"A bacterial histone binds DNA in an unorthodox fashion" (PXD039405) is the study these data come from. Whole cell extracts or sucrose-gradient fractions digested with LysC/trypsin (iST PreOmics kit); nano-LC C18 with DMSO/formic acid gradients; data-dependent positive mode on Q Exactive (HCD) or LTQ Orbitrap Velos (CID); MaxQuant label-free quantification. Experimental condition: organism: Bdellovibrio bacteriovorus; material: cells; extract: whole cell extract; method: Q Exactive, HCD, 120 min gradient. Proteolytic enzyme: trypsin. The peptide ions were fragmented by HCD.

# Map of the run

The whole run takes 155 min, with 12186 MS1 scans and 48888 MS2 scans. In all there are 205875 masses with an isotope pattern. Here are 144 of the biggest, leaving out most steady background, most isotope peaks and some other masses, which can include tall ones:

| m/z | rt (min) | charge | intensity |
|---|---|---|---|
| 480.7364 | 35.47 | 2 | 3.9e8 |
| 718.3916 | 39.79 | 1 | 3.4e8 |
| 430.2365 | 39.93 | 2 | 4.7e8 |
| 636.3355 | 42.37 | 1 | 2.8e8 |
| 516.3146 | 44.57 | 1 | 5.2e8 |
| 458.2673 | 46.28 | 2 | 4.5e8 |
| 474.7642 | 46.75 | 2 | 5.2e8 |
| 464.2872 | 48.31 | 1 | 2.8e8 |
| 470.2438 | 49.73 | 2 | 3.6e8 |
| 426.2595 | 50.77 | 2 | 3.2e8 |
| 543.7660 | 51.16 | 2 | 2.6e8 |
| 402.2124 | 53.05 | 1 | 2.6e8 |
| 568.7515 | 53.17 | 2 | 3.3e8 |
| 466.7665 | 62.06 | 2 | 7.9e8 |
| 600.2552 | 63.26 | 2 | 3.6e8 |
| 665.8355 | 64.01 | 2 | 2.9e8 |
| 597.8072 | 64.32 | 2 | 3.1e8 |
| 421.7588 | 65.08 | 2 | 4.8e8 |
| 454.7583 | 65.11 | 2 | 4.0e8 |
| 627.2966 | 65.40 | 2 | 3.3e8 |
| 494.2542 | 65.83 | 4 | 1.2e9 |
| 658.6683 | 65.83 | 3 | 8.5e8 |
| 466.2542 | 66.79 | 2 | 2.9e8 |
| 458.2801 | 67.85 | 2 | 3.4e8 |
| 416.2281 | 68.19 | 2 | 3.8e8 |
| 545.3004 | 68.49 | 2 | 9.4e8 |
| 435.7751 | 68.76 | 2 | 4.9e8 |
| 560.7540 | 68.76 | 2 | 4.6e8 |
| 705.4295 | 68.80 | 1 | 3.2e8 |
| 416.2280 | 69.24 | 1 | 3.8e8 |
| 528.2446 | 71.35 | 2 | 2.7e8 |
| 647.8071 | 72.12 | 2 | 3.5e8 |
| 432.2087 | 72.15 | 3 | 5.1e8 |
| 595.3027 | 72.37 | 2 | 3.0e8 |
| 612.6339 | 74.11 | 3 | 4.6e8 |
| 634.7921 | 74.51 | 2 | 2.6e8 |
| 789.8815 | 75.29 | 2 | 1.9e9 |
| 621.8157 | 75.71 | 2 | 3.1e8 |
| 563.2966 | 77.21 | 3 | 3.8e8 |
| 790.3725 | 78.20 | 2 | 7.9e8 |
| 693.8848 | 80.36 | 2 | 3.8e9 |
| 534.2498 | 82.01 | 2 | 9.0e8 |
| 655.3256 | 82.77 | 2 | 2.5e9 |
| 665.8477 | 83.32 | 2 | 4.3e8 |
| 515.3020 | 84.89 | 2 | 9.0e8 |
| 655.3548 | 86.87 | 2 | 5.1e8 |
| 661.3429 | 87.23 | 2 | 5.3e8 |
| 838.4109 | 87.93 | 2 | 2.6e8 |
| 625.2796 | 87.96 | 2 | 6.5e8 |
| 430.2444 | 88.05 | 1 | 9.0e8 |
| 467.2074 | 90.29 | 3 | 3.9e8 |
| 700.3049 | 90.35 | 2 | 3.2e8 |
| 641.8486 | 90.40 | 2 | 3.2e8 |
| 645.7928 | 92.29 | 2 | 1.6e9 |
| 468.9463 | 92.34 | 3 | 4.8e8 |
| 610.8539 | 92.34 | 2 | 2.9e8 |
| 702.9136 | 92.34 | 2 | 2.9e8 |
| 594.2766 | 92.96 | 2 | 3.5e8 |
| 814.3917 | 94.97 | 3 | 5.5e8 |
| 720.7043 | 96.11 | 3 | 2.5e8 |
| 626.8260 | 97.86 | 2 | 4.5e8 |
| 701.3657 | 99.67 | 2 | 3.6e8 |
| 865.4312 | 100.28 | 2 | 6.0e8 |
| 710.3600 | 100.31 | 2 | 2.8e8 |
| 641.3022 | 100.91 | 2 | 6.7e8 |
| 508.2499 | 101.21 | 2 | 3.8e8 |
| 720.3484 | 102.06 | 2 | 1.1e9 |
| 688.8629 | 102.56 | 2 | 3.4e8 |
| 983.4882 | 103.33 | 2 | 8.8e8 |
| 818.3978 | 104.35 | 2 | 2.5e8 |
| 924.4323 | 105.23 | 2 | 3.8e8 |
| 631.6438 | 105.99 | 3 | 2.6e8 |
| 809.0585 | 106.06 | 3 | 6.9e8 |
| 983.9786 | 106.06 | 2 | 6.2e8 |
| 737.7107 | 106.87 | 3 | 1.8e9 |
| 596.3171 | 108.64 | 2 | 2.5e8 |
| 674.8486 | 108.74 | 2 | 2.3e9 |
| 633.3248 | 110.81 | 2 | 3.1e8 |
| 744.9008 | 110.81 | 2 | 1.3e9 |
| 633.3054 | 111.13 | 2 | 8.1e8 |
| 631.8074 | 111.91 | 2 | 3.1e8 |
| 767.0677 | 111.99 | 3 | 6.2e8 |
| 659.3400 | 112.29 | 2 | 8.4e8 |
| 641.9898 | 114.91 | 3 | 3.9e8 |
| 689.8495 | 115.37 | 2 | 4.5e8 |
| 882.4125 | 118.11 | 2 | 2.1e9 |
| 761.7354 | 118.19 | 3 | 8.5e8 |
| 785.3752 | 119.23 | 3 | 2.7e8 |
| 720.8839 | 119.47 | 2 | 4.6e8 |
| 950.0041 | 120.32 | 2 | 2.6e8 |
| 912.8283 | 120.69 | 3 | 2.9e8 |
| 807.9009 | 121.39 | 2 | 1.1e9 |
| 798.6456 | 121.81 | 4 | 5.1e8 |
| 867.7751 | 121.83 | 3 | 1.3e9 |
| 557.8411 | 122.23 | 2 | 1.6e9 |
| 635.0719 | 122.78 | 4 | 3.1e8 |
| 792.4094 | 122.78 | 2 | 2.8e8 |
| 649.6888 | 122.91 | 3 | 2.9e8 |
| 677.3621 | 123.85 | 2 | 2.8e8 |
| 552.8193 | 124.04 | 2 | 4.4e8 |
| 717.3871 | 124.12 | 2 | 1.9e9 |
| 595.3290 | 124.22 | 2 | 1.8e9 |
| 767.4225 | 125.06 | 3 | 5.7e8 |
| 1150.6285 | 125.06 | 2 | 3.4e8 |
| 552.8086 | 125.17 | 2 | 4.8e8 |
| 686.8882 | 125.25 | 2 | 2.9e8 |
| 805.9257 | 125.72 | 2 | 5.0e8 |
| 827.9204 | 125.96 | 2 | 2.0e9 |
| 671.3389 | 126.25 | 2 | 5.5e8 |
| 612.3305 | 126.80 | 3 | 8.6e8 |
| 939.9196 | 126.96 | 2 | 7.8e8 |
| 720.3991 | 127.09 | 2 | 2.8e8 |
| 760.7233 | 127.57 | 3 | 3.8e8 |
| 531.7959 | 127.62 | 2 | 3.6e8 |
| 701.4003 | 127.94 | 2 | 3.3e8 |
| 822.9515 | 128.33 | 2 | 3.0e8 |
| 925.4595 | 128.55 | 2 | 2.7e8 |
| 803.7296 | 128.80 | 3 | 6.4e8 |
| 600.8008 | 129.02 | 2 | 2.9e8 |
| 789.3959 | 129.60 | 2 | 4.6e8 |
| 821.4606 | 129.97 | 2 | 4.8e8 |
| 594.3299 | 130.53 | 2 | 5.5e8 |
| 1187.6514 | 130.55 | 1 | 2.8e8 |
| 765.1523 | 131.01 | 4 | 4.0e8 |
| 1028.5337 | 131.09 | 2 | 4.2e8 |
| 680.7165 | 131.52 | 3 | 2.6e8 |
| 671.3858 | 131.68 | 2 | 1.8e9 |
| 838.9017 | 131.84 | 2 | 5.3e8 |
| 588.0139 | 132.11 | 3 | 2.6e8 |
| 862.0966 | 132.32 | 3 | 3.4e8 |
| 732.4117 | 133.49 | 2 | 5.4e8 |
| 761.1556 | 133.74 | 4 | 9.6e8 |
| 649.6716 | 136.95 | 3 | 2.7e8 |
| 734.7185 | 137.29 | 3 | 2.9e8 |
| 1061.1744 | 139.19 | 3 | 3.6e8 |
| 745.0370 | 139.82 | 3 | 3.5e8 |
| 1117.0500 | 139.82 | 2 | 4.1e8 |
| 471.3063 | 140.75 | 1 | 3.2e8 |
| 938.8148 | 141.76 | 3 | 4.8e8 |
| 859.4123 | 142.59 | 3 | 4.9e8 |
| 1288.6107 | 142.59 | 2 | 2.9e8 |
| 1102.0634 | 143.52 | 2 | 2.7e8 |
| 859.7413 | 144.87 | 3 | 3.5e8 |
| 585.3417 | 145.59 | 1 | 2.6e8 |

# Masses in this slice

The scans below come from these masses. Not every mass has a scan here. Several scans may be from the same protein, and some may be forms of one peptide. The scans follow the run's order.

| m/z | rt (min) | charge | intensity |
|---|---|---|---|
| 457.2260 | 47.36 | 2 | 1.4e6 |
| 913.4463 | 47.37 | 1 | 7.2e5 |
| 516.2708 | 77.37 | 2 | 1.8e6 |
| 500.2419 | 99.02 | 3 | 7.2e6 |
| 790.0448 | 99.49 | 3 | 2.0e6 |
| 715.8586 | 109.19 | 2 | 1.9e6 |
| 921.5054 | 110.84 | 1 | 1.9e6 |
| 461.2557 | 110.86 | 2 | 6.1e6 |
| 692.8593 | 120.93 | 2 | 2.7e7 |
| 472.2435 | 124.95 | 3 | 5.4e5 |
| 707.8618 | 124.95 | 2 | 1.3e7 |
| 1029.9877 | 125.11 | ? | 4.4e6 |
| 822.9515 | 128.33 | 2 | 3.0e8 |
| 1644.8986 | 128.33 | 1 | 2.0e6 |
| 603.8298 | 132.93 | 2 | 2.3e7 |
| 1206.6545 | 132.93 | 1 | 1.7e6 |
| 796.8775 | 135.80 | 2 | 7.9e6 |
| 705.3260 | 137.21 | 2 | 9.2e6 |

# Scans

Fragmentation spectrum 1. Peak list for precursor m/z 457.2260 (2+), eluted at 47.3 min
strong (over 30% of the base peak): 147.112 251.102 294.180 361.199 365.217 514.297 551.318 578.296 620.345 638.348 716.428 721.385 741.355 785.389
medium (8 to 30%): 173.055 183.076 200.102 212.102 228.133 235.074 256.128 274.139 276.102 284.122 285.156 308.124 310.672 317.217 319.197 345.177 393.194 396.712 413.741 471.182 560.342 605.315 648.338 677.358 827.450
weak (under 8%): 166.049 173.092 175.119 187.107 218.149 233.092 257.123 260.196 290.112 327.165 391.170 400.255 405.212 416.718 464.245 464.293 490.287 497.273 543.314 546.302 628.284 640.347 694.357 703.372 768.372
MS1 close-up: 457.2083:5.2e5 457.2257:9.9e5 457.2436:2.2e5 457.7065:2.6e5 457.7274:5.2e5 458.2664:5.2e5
Match: GAM(ox)SSVAFK (prob. 0.99)
Source protein: ADP-L-glycero-D-manno-heptose-6-epimerase (rfaD, Q6MHK5)
Assigned peaks:
638.348 → y_6
147.112 → y_1
365.217 → y_3
294.180 → y_2
721.385 → y_7-CH4SO
551.318 → y_5
785.389 → y_7
361.199 → y_7-CH4SO^2
620.345 → y_6-H2O
276.102 → b_3
345.177 → SSVA internal
256.128 → SSV-H2O internal
212.102 → b_3-CH4SO
393.194 → y_7^2
274.139 → SSV internal
310.672 → y_6-H2O^2
405.212 → SVAF internal
464.293 → y_4

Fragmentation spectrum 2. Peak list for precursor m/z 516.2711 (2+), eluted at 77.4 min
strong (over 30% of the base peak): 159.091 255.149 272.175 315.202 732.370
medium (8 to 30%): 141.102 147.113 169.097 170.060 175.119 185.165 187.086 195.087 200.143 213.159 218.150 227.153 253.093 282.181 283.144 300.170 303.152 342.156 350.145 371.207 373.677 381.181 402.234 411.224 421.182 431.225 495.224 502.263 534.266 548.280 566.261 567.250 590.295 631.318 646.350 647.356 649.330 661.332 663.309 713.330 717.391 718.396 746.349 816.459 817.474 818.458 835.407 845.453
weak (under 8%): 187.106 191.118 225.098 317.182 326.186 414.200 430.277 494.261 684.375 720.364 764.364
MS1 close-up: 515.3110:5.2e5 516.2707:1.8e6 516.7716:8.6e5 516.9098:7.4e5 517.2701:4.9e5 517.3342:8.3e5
Match: WLAAGMSPAK (prob. 0.99)
Source protein: ADP-L-glycero-D-manno-heptose-6-epimerase (rfaD, Q6MHK5)
Assigned peaks:
732.370 → y_8
272.175 → a_2
315.202 → y_3
159.091 → imm(W)
661.332 → y_7
402.234 → y_4
300.170 → b_2
845.453 → y_9
590.295 → y_6
147.113 → y_1
371.207 → b_3
218.150 → y_2
Probable second peptide in the scan: DHPAIETAFANSM(ox)K [z=3] - b_2 253.093, b_3 350.145, y_3 381.181, b_4 421.182, y_4 495.224, b_5 534.266, y_5 566.261, b_6 663.309, y_6 713.330

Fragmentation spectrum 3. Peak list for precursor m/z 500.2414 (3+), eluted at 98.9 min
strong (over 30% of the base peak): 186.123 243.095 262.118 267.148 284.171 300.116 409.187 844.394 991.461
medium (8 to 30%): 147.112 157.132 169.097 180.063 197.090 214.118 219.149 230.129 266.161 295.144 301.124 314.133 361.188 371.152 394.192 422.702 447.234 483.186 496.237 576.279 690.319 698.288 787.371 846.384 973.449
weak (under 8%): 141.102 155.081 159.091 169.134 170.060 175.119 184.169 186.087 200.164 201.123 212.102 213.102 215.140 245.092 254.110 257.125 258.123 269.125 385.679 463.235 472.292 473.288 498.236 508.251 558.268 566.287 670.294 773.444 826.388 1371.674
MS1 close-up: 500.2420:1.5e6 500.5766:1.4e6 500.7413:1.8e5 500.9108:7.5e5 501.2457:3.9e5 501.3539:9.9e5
Match: FFNVFGPNEYHK (prob. 0.99)
Source protein: ADP-L-glycero-D-manno-heptose-6-epimerase (rfaD, Q6MHK5)
Assigned peaks:
186.123 → NV-CO internal
267.148 → a_2
844.394 → y_7
991.461 → y_8
262.118 → FN internal
284.171 → y_2
409.187 → b_3
214.118 → NV internal
787.371 → y_6
295.144 → b_2
447.234 → y_3
266.161 → y_2-H2O
422.702 → y_7^2
496.237 → y_8^2
394.192 → y_6^2
690.319 → y_5
361.188 → FNV internal
147.112 → y_1
973.449 → y_8-H2O
576.279 → y_4
212.102 → PN internal
385.679 → y_6-NH3^2
155.081 → GP internal
826.388 → y_7-H2O
508.251 → b_4
558.268 → y_4-H2O
269.125 → GPN internal

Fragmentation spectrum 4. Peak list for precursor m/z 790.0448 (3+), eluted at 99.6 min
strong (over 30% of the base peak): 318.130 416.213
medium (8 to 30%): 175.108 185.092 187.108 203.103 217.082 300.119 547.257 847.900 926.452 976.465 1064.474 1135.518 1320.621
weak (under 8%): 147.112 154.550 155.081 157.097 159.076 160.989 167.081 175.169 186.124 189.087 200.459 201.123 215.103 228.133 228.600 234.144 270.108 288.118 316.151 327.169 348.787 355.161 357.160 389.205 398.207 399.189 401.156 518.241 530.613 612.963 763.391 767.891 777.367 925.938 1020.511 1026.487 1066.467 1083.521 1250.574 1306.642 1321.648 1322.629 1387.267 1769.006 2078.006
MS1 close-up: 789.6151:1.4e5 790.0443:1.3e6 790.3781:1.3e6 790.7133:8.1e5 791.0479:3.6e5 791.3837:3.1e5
Match: no reliable match

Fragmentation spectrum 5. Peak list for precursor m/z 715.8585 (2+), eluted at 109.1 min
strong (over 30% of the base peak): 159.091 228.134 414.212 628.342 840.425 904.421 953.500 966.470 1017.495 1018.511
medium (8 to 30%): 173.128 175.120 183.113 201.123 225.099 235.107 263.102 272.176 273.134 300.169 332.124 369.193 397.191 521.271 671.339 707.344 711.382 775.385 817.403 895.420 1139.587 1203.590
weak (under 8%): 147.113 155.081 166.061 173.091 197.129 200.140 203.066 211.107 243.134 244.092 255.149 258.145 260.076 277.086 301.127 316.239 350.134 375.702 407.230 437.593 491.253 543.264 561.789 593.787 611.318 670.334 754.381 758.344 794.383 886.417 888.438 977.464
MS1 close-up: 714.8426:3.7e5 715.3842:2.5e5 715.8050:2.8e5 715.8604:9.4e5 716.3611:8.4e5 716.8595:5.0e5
Match: INWLEM(ox)PENIR (prob. 0.99)
Source protein: ADP-L-glycero-D-manno-heptose-6-epimerase (rfaD, Q6MHK5)
Assigned peaks:
628.342 → y_5
904.421 → y_7
840.425 → y_7-CH4SO
228.134 → b_2
159.091 → imm(W)
953.500 → y_8-CH4SO
1017.495 → y_8
414.212 → b_3
711.382 → y_6-CH4SO
775.385 → y_6
1139.587 → y_9-CH4SO
175.120 → y_1
272.176 → WL-CO internal
1203.590 → y_9
707.344 → p-NH3^2
397.191 → b_3-NH3
300.169 → WL internal
611.318 → y_5-NH3
886.417 → y_7-H2O
200.140 → a_2
244.092 → EN internal
593.787 → y_9-NH3^2
211.107 → b_2-NH3
758.344 → y_6-NH3
277.086 → EM(ox) internal
243.134 → LE internal

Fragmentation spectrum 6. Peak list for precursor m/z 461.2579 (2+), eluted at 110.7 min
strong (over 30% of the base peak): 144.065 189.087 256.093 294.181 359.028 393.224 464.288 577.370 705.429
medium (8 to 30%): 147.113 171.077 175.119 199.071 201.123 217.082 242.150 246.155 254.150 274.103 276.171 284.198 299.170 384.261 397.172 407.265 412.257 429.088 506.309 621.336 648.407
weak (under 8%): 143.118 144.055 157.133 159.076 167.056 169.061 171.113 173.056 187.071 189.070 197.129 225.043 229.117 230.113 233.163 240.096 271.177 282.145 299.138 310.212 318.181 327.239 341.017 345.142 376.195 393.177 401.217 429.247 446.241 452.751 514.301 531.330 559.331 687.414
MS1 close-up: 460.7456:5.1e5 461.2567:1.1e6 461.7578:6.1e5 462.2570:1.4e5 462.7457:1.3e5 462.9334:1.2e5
Match: DTGALGLFK (prob. 0.99)
Source protein: ADP-L-glycero-D-manno-heptose-6-epimerase (rfaD, Q6MHK5)
Assigned peaks:
705.429 → y_7
189.087 → a_2
294.181 → y_2
464.288 → y_4
577.370 → y_5
256.093 → b_3-H2O
199.071 → b_2-H2O
217.082 → b_2
299.170 → GALG internal
147.113 → y_1
648.407 → y_6
407.265 → y_3
276.171 → y_2-H2O
274.103 → b_3
284.198 → LGL internal
242.150 → GAL internal
159.076 → TG internal
171.113 → LG internal
143.118 → LG-CO internal
230.113 → TGA internal
345.142 → b_4
318.181 → GLF internal

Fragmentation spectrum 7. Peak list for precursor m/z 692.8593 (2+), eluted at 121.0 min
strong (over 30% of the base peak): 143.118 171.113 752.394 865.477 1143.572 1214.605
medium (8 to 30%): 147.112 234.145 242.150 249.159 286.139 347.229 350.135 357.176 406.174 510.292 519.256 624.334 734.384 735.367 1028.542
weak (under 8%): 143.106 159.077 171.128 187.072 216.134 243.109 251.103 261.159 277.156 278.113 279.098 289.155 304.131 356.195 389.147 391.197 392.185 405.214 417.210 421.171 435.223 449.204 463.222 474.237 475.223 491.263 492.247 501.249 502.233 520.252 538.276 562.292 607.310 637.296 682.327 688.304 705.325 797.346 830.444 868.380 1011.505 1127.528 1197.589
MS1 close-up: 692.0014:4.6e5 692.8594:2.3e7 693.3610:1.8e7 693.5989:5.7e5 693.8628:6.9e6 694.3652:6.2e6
Match: AVADYIQNYLSK (prob. 0.99)
Source protein: ADP-L-glycero-D-manno-heptose-6-epimerase (rfaD, Q6MHK5)
Assigned peaks:
143.118 → a_2
171.113 → b_2
752.394 → y_6
1214.605 → y_10
865.477 → y_7
1143.572 → y_9
1028.542 → y_8
624.334 → y_5
735.367 → y_6-NH3
350.135 → ADY internal
234.145 → y_2
510.292 → y_4
357.176 → b_4
242.150 → b_3
347.229 → y_3
519.256 → YIQN internal
249.159 → YI-CO internal
406.174 → QNY internal
734.384 → y_6-H2O
286.139 → VAD internal
147.112 → y_1
251.103 → DY-CO internal
243.109 → QN internal
463.222 → ADYI internal
356.195 → IQN internal
279.098 → DY internal
391.197 → NYL internal
216.134 → y_2-H2O
607.310 → y_5-NH3
502.233 → b_5-H2O
187.072 → AD internal
278.113 → NY internal
1011.505 → y_8-NH3
449.204 → VADY internal
405.214 → YIQ internal
392.185 → DYI internal
277.156 → YI internal
159.077 → AD-CO internal

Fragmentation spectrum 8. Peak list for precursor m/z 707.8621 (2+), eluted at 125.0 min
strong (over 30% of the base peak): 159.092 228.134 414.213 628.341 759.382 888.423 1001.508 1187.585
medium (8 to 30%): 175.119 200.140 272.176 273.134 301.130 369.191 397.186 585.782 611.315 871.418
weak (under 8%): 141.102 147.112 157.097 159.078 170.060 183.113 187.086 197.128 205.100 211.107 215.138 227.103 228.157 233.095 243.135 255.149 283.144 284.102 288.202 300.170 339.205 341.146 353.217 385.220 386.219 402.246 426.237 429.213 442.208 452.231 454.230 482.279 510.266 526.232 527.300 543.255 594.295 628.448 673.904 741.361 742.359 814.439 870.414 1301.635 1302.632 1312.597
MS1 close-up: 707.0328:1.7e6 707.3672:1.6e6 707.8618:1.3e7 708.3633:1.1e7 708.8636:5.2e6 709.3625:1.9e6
Compared with scan 5, the neutral mass is about 15.99 Da lighter. The peaks in common include scan 5's b_2, b_3, y_1 and y_5. Moved by the same mass: that scan's y_6 to 759.382, y_7 to 888.423, y_8 to 1001.508, y_9 to 1187.585.
Match: INWLEMPENIR (prob. 0.99)
Source protein: ADP-L-glycero-D-manno-heptose-6-epimerase (rfaD, Q6MHK5)
Assigned peaks:
888.423 → y_7
628.341 → y_5
1001.508 → y_8
759.382 → y_6
228.134 → b_2
159.092 → imm(W)
1187.585 → y_9
414.213 → b_3
272.176 → WL-CO internal
273.134 → NW-CO internal
301.130 → NW internal
611.315 → y_5-NH3
585.782 → y_9-NH3^2
397.186 → b_3-NH3
200.140 → a_2
175.119 → y_1
429.213 → WLE internal
870.414 → y_7-H2O
300.170 → WL internal
211.107 → b_2-NH3
402.246 → y_3
1302.632 → y_10 isotope
543.255 → NWLE internal
1301.635 → y_10
341.146 → PEN internal
742.359 → y_6-NH3
386.219 → a_3
454.230 → PENI internal
243.135 → LE internal
527.300 → b_4
288.202 → y_2
594.295 → y_9^2
510.266 → b_4-NH3
215.138 → LE-CO internal
385.220 → y_3-NH3
227.103 → PE internal

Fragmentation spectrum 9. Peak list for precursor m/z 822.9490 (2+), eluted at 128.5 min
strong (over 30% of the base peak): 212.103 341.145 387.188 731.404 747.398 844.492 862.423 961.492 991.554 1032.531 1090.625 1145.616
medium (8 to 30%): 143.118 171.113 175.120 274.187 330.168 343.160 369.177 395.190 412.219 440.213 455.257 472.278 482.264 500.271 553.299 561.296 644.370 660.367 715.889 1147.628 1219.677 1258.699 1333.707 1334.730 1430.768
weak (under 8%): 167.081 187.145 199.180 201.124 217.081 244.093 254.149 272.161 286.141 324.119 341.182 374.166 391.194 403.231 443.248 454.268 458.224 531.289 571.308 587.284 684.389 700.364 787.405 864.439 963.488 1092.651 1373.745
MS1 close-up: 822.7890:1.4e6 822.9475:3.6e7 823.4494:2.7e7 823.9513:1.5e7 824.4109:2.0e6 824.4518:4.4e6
Match: GLTDIIAVDSVGLSER (prob. 0.90)
Source protein: ADP-L-glycero-D-manno-heptose-6-epimerase (rfaD, Q6MHK5)
Assigned peaks:
1032.531 → y_10
1145.616 → y_11
862.423 → y_8
961.492 → y_9
747.398 → y_7
387.188 → b_4
500.271 → b_5
175.120 → y_1
369.177 → b_4-H2O
171.113 → b_2
143.118 → a_2
561.296 → y_5
472.278 → a_5
482.264 → b_5-H2O
330.168 → LTD internal
660.367 → y_6
1258.699 → y_12
272.161 → b_3
201.124 → LS internal
391.194 → y_3
443.248 → LTDI internal
217.081 → TD internal
684.389 → b_7
286.141 → AVD internal
254.149 → b_3-H2O
1373.745 → y_13
374.166 → y_3-NH3

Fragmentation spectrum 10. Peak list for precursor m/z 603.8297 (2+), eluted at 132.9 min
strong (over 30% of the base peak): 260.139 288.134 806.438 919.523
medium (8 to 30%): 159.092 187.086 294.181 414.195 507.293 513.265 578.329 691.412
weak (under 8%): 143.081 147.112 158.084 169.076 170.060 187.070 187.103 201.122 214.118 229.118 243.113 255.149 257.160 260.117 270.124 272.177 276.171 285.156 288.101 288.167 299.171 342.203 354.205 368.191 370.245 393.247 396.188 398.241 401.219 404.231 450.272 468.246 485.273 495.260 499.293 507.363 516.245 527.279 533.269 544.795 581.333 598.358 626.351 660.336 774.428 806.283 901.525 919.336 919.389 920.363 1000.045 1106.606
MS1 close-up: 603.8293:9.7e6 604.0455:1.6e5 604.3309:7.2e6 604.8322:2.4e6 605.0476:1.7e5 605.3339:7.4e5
Match: TWLDLAGGVFK (prob. 0.99)
Source protein: ADP-L-glycero-D-manno-heptose-6-epimerase (rfaD, Q6MHK5)
Assigned peaks:
260.139 → a_2
919.523 → y_9
288.134 → b_2
806.438 → y_8
294.181 → y_2
691.412 → y_7
578.329 → y_6
507.293 → y_5
159.092 → imm(W)
450.272 → y_4
393.247 → y_3
229.118 → LD internal
147.112 → y_1
270.124 → b_2-H2O
285.156 → AGGV internal
276.171 → y_2-H2O
342.203 → LDL internal
214.118 → GGV internal
201.122 → LD-CO internal
516.245 → b_4
299.171 → LAGG internal
401.219 → b_3
544.795 → y_10-NH3^2

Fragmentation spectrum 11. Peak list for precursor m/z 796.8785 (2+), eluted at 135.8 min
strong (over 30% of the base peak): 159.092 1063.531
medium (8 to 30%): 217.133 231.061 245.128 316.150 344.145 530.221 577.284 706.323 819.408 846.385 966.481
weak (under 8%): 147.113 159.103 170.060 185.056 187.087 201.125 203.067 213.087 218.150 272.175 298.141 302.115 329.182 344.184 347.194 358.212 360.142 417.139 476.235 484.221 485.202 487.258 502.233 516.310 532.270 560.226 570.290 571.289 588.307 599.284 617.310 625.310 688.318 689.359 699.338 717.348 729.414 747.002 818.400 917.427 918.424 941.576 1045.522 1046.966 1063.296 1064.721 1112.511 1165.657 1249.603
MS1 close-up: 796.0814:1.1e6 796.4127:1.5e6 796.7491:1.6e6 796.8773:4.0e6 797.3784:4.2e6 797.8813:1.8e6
Match: DDLWPFLETEEAK (prob. 0.99)
Source protein: ADP-L-glycero-D-manno-heptose-6-epimerase (rfaD, Q6MHK5)
Assigned peaks:
1063.531 → y_9
159.092 → imm(W)
344.145 → b_3
231.061 → b_2
819.408 → y_7
577.284 → y_5
706.323 → y_6
530.221 → b_4
966.481 → y_8
217.133 → PF-CO internal
245.128 → PF internal
316.150 → a_3
1249.603 → y_10
532.270 → y_9^2
487.258 → PFLE internal
218.150 → y_2
717.348 → PFLETE internal
1045.522 → y_9-H2O
358.212 → PFL internal
625.310 → y_10^2
203.067 → a_2
147.113 → y_1
201.125 → y_2-NH3
347.194 → y_3
344.184 → LET internal
476.235 → y_4
360.142 → ETE internal
329.182 → y_3-H2O
502.233 → a_4
688.318 → y_6-H2O

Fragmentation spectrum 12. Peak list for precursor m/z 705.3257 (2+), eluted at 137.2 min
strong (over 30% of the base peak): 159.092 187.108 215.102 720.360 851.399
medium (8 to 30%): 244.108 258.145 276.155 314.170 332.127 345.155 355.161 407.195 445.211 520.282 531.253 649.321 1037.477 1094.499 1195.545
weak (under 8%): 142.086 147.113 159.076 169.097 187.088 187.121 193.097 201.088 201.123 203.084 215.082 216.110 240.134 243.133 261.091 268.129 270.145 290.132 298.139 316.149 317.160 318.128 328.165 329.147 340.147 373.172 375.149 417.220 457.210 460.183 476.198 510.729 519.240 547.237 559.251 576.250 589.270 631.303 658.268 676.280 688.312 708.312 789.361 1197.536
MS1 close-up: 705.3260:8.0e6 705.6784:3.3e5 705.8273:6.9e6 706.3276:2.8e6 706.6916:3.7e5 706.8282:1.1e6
Match: DVTGWMAELMEK (prob. 0.99)
Source protein: ADP-L-glycero-D-manno-heptose-6-epimerase (rfaD, Q6MHK5)
Assigned peaks:
187.108 → a_2
851.399 → y_7
720.360 → y_6
215.102 → b_2
159.092 → imm(W)
1094.499 → y_9
1195.545 → y_10
520.282 → y_4
407.195 → y_3
345.155 → TGW internal
1037.477 → y_8
649.321 → y_5
355.161 → b_4-H2O
276.155 → y_2
332.127 → MAE internal
258.145 → y_2-H2O
445.211 → MAEL internal
314.170 → AEL internal
244.108 → GW internal
531.253 → a_5
316.149 → b_3
298.139 → b_3-H2O
147.113 → y_1
159.076 → TG internal
373.172 → b_4
559.251 → b_5
243.133 → EL internal
519.240 → y_8^2
201.123 → VT internal
261.091 → ME internal
318.128 → WM internal
510.729 → y_8-NH3^2
476.198 → TGWM internal
290.132 → WM-CO internal
203.084 → MA internal
201.088 → AE internal
375.149 → GWM internal
589.270 → y_10-H2O^2

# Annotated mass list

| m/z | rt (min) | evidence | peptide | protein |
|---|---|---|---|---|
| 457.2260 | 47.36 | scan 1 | GAM(ox)SSVAFK | rfaD |
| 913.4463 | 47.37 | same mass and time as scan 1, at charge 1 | GAM(ox)SSVAFK | rfaD |
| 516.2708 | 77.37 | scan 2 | WLAAGMSPAK | rfaD |
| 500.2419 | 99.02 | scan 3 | FFNVFGPNEYHK | rfaD |
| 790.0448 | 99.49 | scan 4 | not assigned | - |
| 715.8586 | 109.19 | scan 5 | INWLEM(ox)PENIR | rfaD |
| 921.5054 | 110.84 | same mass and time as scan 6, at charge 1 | DTGALGLFK | rfaD |
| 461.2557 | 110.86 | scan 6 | DTGALGLFK | rfaD |
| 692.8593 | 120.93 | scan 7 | AVADYIQNYLSK | rfaD |
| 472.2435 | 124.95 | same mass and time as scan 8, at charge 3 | INWLEMPENIR | rfaD |
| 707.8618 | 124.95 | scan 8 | INWLEMPENIR | rfaD |
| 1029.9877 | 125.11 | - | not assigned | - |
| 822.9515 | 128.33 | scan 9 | GLTDIIAVDSVGLSER | rfaD |
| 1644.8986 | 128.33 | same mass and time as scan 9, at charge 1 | GLTDIIAVDSVGLSER | rfaD |
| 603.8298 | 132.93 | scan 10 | TWLDLAGGVFK | rfaD |
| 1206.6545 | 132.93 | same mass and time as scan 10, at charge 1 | TWLDLAGGVFK | rfaD |
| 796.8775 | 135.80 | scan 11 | DDLWPFLETEEAK | rfaD |
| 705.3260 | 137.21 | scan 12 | DVTGWMAELMEK | rfaD |

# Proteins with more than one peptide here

- Scans 1, 2, 3, 5, 6, 7, 8, 9, 10, 11 and 12: 10 peptides of ADP-L-glycero-D-manno-heptose-6-epimerase (rfaD, Q6MHK5). These scans cover residues 23-38, 53-65, 167-187, 194-202, 222-233, 249-259, 267-277, 291-300 and 306-317 of its 322 residues.